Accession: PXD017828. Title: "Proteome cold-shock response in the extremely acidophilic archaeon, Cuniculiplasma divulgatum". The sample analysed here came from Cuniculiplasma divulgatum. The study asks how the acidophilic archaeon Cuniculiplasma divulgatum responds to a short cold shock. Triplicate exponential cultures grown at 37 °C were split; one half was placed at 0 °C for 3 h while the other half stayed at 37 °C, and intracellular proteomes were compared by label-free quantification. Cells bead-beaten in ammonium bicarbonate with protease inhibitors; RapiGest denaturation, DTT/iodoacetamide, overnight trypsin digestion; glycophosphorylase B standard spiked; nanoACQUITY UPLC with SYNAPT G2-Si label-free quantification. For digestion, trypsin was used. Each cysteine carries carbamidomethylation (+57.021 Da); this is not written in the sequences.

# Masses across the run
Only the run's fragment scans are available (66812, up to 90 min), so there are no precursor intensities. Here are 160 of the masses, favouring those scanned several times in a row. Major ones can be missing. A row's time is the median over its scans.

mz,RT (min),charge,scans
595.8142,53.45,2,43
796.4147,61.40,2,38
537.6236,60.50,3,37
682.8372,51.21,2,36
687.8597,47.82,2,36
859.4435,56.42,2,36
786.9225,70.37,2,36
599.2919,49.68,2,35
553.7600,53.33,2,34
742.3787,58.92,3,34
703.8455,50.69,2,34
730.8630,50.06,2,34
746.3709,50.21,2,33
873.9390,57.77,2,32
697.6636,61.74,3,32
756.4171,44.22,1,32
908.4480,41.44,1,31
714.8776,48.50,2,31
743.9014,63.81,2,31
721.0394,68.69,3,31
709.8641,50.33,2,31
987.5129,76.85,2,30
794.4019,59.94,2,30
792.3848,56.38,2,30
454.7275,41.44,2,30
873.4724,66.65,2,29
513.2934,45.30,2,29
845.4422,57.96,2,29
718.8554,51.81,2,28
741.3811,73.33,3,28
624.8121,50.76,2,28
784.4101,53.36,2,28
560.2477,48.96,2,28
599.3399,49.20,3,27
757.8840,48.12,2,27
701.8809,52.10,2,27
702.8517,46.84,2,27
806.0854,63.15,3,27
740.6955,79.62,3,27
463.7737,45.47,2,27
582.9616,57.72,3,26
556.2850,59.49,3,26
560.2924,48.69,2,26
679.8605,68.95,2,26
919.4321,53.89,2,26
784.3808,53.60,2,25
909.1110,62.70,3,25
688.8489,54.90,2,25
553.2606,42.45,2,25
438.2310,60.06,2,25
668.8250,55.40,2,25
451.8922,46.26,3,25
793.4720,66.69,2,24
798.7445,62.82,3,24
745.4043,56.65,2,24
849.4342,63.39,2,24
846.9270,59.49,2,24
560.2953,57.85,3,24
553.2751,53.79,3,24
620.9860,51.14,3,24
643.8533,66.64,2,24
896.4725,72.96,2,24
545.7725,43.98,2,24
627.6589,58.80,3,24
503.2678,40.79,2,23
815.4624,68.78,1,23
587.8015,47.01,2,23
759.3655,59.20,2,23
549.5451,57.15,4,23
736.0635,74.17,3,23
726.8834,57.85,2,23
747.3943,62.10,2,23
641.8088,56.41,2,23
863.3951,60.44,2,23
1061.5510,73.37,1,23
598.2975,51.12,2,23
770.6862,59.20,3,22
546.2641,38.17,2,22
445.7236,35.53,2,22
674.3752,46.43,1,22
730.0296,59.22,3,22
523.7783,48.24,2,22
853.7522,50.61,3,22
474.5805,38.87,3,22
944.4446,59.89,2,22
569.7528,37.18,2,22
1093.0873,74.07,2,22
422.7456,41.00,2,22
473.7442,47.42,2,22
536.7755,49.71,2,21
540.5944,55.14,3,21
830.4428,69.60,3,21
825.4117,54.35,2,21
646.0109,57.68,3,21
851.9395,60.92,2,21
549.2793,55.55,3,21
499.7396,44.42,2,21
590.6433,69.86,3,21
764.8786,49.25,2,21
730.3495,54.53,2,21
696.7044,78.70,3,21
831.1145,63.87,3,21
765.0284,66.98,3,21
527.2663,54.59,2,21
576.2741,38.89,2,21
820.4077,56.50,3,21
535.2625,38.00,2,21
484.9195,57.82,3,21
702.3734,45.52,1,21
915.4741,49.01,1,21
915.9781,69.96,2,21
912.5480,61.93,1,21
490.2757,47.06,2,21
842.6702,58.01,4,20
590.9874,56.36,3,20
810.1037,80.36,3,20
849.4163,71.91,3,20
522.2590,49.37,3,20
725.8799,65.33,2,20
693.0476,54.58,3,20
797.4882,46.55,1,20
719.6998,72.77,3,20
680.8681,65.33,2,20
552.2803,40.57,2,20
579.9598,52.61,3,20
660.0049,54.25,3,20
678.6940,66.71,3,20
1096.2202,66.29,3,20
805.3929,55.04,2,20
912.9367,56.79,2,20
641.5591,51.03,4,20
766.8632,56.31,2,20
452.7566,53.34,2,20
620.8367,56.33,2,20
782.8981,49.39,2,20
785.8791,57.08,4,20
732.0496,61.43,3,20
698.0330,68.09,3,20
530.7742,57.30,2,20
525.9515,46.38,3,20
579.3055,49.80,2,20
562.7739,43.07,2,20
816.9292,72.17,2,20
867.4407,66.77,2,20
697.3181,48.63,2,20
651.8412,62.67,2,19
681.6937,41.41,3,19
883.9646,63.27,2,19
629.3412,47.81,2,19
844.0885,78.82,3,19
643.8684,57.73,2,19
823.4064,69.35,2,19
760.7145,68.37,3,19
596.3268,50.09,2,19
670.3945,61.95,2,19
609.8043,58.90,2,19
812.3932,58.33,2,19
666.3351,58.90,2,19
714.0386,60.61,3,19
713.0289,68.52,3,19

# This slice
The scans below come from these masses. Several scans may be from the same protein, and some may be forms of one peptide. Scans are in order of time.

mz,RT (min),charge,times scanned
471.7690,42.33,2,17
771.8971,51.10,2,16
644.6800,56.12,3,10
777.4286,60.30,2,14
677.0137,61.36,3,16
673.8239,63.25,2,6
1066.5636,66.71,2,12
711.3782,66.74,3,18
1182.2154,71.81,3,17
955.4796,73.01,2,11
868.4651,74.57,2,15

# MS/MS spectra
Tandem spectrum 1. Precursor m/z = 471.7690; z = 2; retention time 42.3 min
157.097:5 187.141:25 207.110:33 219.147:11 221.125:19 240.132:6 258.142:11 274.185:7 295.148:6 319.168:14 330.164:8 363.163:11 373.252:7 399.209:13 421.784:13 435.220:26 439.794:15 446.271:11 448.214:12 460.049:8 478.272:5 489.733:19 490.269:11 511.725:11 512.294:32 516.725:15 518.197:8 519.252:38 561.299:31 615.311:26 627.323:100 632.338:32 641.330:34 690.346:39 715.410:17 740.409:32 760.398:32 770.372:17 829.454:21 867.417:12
Annotated peaks: 274.185 = y(2) +VR | 373.252 = y(3) +V | 715.410 = y(6) +DNI | 829.454 = y(7) +N
Interpretation: LNDNIVVR
Probability: 90%

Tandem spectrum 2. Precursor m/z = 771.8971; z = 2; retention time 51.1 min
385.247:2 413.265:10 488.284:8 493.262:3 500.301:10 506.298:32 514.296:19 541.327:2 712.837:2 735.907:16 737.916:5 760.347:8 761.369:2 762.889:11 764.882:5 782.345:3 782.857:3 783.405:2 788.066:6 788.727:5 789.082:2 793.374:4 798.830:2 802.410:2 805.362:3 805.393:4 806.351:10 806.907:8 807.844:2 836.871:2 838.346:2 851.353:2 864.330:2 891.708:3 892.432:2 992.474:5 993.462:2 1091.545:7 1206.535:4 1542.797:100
Annotated peaks: 488.284 = y(8) 2+ | 762.889 = parent-H2O 2+ | 1542.797 = parent
Interpretation: MSSYVEPQIITFK
Probability: 55%
Alternative assignments: other 45%

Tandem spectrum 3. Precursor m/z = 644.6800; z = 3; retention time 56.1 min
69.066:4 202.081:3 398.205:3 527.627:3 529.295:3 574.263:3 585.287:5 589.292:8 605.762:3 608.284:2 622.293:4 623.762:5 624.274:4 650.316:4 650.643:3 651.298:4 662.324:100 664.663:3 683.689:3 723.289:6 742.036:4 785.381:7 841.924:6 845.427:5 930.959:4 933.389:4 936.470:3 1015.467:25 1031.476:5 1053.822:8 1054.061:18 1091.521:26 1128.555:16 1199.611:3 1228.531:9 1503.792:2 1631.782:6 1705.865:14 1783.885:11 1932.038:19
Annotated peaks: 1503.792 = y(13) | 1705.865 = y(15) +SD | 1932.038 = parent
Interpretation: LISDGQNHNEINIPVIR
Probability: 60%
Alternative assignments: other 40%

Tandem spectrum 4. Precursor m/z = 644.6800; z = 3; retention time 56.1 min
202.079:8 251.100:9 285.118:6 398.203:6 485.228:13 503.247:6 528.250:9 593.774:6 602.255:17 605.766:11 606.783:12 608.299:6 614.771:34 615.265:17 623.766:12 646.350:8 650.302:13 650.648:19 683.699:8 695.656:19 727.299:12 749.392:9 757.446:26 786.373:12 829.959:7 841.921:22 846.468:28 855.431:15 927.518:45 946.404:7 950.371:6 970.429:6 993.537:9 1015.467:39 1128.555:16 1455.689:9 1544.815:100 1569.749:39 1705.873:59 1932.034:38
Annotated peaks: 1705.873 = y(15) | 1932.034 = parent
Interpretation: LISDGQNHNEINIPVIR
Probability: 60%
Alternative assignments: other 40%

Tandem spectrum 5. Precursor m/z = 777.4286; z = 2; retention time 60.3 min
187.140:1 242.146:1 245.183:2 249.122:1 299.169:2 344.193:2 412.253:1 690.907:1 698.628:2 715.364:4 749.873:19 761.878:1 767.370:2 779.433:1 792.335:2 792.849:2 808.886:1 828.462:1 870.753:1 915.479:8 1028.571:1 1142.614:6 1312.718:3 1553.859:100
Annotated peaks: 715.364 = y(6) | 828.462 = y(7) +L | 915.479 = y(8) +S | 1028.571 = y(9) +I | 1142.614 = y(10) +N | 1312.718 = y(12) +GI | 242.146 = b(2) +LQ | 299.169 = b(3) +G | 412.253 = b(4) +I | 1553.859 = parent
Interpretation: LQGINISLPDEVQK
Probability: 99%

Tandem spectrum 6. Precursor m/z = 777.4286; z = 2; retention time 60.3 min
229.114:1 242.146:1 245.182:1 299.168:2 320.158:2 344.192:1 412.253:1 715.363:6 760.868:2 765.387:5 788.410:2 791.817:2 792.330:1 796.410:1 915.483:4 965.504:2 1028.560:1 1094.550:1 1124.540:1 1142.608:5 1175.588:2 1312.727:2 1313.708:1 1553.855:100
Same precursor as scan 5 and at about the same time. The peaks in common include scan 5's b(2), b(3), b(4), y(6), y(8), y(9), y(10) and y(12).
Annotated peaks: 715.363 = y(6) | 915.483 = y(8) +SL | 1028.560 = y(9) +I | 1142.608 = y(10) +N | 1312.727 = y(12) +GI | 242.146 = b(2) +LQ | 299.168 = b(3) +G | 412.253 = b(4) +I | 1553.855 = parent
Interpretation: LQGINISLPDEVQK
Probability: 90%

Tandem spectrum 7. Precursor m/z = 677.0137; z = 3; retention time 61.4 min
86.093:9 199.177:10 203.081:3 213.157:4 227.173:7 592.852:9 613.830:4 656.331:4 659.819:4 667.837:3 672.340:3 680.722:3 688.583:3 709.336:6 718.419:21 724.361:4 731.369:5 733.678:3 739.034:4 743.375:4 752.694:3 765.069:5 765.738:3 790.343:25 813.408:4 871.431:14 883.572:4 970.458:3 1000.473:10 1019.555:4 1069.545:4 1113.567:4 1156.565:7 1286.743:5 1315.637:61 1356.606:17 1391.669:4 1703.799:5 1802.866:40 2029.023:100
Annotated peaks: 970.458 = y(8) | 1069.545 = y(9) +V | 1156.565 = y(10) +S | 1703.799 = y(15) | 1802.866 = y(16) +V | 227.173 = b(2) +LI | 199.177 = a(2) | 2029.023 = parent
Interpretation: LIVDMSTISVEQSLDNHK
Probability: 90%

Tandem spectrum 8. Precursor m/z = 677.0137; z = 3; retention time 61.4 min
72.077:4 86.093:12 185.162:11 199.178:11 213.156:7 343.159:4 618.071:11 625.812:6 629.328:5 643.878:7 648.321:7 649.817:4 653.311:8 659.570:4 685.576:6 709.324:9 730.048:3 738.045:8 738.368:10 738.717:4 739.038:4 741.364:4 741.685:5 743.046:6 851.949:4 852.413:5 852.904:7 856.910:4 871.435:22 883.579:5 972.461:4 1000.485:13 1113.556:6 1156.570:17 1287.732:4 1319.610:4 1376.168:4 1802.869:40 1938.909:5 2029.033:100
Annotated peaks: 1156.570 = y(10) | 852.413 = y(15) 2+ | 1802.869 = y(16) +V | 199.178 = a(2) | 2029.033 = parent
Interpretation: LIVDMSTISVEQSLDNHK
Probability: 60%
Alternative assignments: other 40%

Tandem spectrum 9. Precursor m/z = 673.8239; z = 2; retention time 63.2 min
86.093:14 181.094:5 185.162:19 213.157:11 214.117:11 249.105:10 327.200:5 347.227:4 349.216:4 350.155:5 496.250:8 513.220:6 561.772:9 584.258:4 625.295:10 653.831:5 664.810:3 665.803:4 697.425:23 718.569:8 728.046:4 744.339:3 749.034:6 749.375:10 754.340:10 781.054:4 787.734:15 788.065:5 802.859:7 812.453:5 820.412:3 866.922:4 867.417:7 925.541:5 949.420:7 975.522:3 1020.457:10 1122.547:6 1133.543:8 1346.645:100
Annotated peaks: 1020.457 = y(9) | 1133.543 = y(10) +L | 214.117 = b(2) +NV | 327.200 = b(3) +L | 744.339 = b(6) +EQC | 664.810 = parent-H2O 2+ | 1346.645 = parent
Interpretation: NVLEQCNGSTPK
Probability: 90%

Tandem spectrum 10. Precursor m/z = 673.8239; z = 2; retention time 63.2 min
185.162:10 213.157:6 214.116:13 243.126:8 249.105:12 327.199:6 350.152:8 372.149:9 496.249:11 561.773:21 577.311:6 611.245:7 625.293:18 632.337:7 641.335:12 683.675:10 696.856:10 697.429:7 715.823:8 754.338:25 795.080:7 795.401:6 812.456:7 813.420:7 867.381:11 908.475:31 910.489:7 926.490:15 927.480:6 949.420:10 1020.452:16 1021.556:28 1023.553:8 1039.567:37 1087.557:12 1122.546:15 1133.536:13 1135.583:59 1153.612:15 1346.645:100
Same precursor as scan 9 and at about the same time. Shared peaks include scan 9's b(2), b(3), y(9) and y(10).
Annotated peaks: 1020.452 = y(9) | 1133.536 = y(10) +L | 214.116 = b(2) +NV | 327.199 = b(3) +L | 1346.645 = parent
Interpretation: NVLEQCNGSTPK
Probability: 60%
Alternative assignments: other 40%

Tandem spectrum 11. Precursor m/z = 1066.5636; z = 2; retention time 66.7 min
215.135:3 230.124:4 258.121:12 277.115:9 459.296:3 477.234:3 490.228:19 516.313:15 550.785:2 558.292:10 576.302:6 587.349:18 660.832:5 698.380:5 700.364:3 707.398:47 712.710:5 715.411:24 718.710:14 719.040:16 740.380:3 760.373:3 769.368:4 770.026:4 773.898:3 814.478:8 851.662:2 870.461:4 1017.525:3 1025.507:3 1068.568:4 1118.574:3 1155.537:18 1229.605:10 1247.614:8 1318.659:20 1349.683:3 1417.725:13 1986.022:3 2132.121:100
Annotated peaks: 459.296 = y(5) | 516.313 = y(6) +G | 587.349 = y(7) +A | 715.411 = y(8) +Q | 814.478 = y(9) +V | 870.461 = b(8) | 1017.525 = b(9) +F | 1118.574 = b(10) +T | 1247.614 = b(11) +E | 1318.659 = b(12) +A | 1417.725 = b(13) +V | 1986.022 = b(20) | 698.380 = y(8)-NH3 | 550.785 = b(10)-H2O 2+ | 1229.605 = b(11)-H2O | 700.364 = b(13)-H2O 2+ | 215.135 = a(2) | 2132.121 = parent | 477.234 = int. VFTE
Interpretation: ELGIKDDVFTEAVQAGGAALK
Probability: 99%

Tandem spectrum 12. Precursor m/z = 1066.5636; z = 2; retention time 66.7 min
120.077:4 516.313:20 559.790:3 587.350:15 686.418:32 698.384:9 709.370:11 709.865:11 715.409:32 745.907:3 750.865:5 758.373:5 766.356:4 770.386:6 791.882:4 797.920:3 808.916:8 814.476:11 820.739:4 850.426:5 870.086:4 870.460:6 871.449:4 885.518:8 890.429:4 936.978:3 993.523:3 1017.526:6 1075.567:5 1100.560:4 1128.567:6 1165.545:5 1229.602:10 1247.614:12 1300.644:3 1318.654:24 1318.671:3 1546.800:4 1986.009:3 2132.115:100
The same precursor as scan 11 and at about the same time. Shared peaks include scan 11's b(9), b(11), b(12), b(20), y(6), y(7), y(8) and y(9).
Annotated peaks: 516.313 = y(6) | 587.350 = y(7) +A | 715.409 = y(8) +Q | 814.476 = y(9) +V | 885.518 = y(10) +A | 870.460 = b(8) | 1017.526 = b(9) +F | 559.790 = b(10) 2+ +T | 1247.614 = b(11) +E | 1318.654 = b(12) +A | 709.370 = b(13) 2+ +V | 808.916 = b(15) 2+ +QA | 936.978 = b(19) 2+ | 1986.009 = b(20) +L | 993.523 = b(20) 2+ | 698.384 = y(8)-NH3 | 1100.560 = b(10)-H2O | 1229.602 = b(11)-H2O | 1300.644 = b(12)-H2O | 2132.115 = parent | 709.865 = b(13) 2+ iso1
Interpretation: ELGIKDDVFTEAVQAGGAALK
Probability: 99%

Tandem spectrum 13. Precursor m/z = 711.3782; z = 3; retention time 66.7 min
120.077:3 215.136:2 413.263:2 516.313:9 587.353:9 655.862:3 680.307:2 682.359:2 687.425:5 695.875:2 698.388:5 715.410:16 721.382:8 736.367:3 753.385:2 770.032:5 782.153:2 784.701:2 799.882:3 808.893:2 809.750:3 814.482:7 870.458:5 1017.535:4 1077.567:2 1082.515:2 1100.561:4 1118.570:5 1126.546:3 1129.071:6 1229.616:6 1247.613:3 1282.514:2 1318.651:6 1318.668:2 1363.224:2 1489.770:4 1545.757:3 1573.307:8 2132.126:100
The same neutral mass as scan 11, at another charge and at about the same time. Recurring here: scan 11's b(9), b(10), b(11), b(12), y(6), y(7), y(8) and y(9).
Annotated peaks: 516.313 = y(6) | 587.353 = y(7) +A | 715.410 = y(8) +Q | 814.482 = y(9) +V | 870.458 = b(8) | 1017.535 = b(9) +F | 1118.570 = b(10) +T | 1247.613 = b(11) +E | 1318.651 = b(12) +A | 698.388 = y(8)-NH3 | 753.385 = b(7)-H2O | 1100.561 = b(10)-H2O | 1229.616 = b(11)-H2O | 215.136 = a(2) | 2132.126 = parent
Interpretation: ELGIKDDVFTEAVQAGGAALK
Probability: 90%

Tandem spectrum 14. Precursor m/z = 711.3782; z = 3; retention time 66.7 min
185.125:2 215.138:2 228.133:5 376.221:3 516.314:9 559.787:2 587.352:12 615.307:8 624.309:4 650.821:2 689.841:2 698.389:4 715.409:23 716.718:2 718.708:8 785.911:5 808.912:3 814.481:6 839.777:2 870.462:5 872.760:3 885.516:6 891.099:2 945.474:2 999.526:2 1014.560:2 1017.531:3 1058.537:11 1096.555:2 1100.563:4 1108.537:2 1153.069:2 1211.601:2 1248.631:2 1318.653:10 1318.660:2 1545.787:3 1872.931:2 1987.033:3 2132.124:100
The same precursor as scan 13 and at about the same time. Shared peaks include that scan's b(8), b(9), b(12), y(6), y(7), y(8) and y(9).
Annotated peaks: 516.314 = y(6) | 587.352 = y(7) +A | 715.409 = y(8) +Q | 814.481 = y(9) +V | 885.516 = y(10) +A | 1014.560 = y(11) +E | 870.462 = b(8) | 1017.531 = b(9) +F | 559.787 = b(10) 2+ +T | 624.309 = b(11) 2+ +E | 1318.653 = b(12) +A | 1545.787 = b(14) +VQ | 808.912 = b(15) 2+ +A | 1872.931 = b(19) | 698.389 = y(8)-NH3 | 999.526 = b(9)-H2O | 1100.563 = b(10)-H2O | 615.307 = b(11)-H2O 2+ | 650.821 = b(12)-H2O 2+ | 215.138 = a(2) | 2132.124 = parent | 228.133 = int. VQ
Interpretation: ELGIKDDVFTEAVQAGGAALK
Probability: 90%

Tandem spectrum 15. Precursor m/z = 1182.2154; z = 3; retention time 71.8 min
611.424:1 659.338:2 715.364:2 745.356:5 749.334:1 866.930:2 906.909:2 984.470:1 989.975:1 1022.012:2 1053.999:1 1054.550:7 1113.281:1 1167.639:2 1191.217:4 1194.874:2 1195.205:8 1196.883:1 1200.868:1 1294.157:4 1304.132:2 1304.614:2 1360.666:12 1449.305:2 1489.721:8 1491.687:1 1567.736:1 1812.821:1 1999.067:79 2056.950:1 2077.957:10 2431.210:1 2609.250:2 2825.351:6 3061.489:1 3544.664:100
Annotated peaks: 749.334 = y(8) | 1489.721 = y(16) | 745.356 = y(16) 2+ | 866.930 = y(19) 2+ +GSV | 1812.821 = b(15) | 1304.614 = y(14)-NH3 | 3544.664 = parent
Interpretation: ICFTSDVEYLDCPVIGSVPAAETGTLAASCGGAR
Probability: 60%
Alternative assignments: other 40%

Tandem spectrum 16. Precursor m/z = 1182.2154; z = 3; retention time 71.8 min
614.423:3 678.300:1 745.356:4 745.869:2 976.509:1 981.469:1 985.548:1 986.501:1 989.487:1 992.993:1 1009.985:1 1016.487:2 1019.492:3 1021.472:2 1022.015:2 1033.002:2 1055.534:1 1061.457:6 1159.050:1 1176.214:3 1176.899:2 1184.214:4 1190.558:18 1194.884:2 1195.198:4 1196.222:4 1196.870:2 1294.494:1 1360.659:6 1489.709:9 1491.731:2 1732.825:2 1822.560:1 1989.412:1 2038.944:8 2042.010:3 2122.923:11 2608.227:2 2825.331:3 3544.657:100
Annotated peaks: 678.300 = y(7) | 1489.709 = y(16) | 745.356 = y(16) 2+ | 1732.825 = y(19) +GSV | 1159.050 = y(24) 2+ | 1176.214 = parent-H2O 3+ | 3544.657 = parent
Interpretation: ICFTSDVEYLDCPVIGSVPAAETGTLAASCGGAR
Probability: 60%
Alternative assignments: other 40%

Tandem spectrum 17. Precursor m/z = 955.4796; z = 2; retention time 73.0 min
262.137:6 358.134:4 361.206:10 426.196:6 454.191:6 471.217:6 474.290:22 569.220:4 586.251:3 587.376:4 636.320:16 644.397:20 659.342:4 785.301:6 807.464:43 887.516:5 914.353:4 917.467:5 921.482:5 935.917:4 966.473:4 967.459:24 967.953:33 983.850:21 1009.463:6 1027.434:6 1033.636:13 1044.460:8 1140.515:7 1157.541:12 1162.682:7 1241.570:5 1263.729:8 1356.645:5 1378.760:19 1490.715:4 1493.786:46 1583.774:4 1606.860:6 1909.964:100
Annotated peaks: 1356.645 = y(11) | 1583.774 = y(13) +NL | 1909.964 = parent
Interpretation: NVINLIDEDNFVDYVK
Probability: 60%
Alternative assignments: other 40%

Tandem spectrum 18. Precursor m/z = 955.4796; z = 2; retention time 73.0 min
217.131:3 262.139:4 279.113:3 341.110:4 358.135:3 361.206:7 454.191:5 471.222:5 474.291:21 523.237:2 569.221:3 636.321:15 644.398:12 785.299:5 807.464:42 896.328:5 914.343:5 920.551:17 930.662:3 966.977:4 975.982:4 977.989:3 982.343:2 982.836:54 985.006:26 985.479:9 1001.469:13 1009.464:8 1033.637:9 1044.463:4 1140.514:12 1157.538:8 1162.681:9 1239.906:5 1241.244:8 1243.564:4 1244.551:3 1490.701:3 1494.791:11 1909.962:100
Annotated peaks: 1243.564 = y(10) | 1009.464 = b(9)-NH3 | 1909.962 = parent
Interpretation: NVINLIDEDNFVDYVK
Probability: 60%
Alternative assignments: other 40%

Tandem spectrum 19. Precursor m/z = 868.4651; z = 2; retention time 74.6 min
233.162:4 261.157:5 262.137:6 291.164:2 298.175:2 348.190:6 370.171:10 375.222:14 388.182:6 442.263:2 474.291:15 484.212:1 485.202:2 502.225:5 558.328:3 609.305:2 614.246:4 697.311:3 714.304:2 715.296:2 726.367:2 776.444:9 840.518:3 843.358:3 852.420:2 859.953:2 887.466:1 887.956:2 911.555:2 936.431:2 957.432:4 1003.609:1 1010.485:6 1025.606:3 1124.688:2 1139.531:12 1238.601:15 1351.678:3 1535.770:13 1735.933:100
Annotated peaks: 840.518 = y(8) | 911.555 = y(9) +A | 1025.606 = y(10) +N | 348.190 = b(3) +YAL | 859.953 = parent-NH3 2+ | 1735.933 = parent
Interpretation: YALTDFNAPVVGDLLK
Probability: 90%

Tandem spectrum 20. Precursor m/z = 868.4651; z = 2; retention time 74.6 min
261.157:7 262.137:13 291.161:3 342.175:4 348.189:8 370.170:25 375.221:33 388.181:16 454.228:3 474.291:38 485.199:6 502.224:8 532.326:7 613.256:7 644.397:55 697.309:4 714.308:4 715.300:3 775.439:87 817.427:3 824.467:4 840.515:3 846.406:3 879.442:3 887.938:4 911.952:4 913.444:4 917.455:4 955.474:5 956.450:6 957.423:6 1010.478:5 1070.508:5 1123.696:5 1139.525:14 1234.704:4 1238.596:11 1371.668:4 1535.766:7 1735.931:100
Annotated peaks: 644.397 = y(6) | 840.515 = y(8) +PV | 348.189 = b(3) +YAL | 1735.931 = parent
Interpretation: YALTDFNAPVVGDLLK
Probability: 60%
Alternative assignments: other 40%

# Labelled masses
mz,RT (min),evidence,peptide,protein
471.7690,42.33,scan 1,LNDNIVVR,Zinc ribbon domain protein (A0A1N5UXY0)
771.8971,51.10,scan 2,MSSYVEPQIITFK (uncertain),"Lhr-like helicase (A0A1N5V7N9), if the peptide is right"
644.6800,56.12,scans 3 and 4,LISDGQNHNEINIPVIR (uncertain),"Lhr-like helicase (A0A1N5V7N9), if the peptide is right"
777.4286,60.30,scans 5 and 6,LQGINISLPDEVQK,Zinc ribbon domain protein (A0A1N5UXY0)
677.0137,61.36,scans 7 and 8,LIVDMSTISVEQSLDNHK,Beta-hydroxyacid dehydrogenase (A0A1N5WPM4)
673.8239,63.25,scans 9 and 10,NVLEQCNGSTPK,Lhr-like helicase (A0A1N5V7N9)
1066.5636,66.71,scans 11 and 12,ELGIKDDVFTEAVQAGGAALK,Beta-hydroxyacid dehydrogenase (A0A1N5WPM4)
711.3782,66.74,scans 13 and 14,ELGIKDDVFTEAVQAGGAALK,Beta-hydroxyacid dehydrogenase (A0A1N5WPM4)
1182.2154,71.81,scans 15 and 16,ICFTSDVEYLDCPVIGSVPAAETGTLAASCGGAR (uncertain),"Beta-hydroxyacid dehydrogenase (A0A1N5WPM4), if the peptide is right"
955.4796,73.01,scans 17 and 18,NVINLIDEDNFVDYVK (uncertain),"Lhr-like helicase (A0A1N5V7N9), if the peptide is right"
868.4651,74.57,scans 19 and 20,YALTDFNAPVVGDLLK,Zinc ribbon domain protein (A0A1N5UXY0)

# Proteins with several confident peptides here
- Scans 1, 5, 6 and 19: 3 peptides of Zinc ribbon domain protein (CPM_1147, A0A1N5UXY0). These scans cover residues 43-50, 73-88 and 219-232 of its 373 residues. Scan 20 may belong here too.
- Scans 7, 11, 12, 13 and 14: 2 peptides of Beta-hydroxyacid dehydrogenase (CPM_1841, A0A1N5WPM4). These scans cover residues 86-103 and 190-210 of its 286 residues. Scans 8, 15 and 16 may belong here too.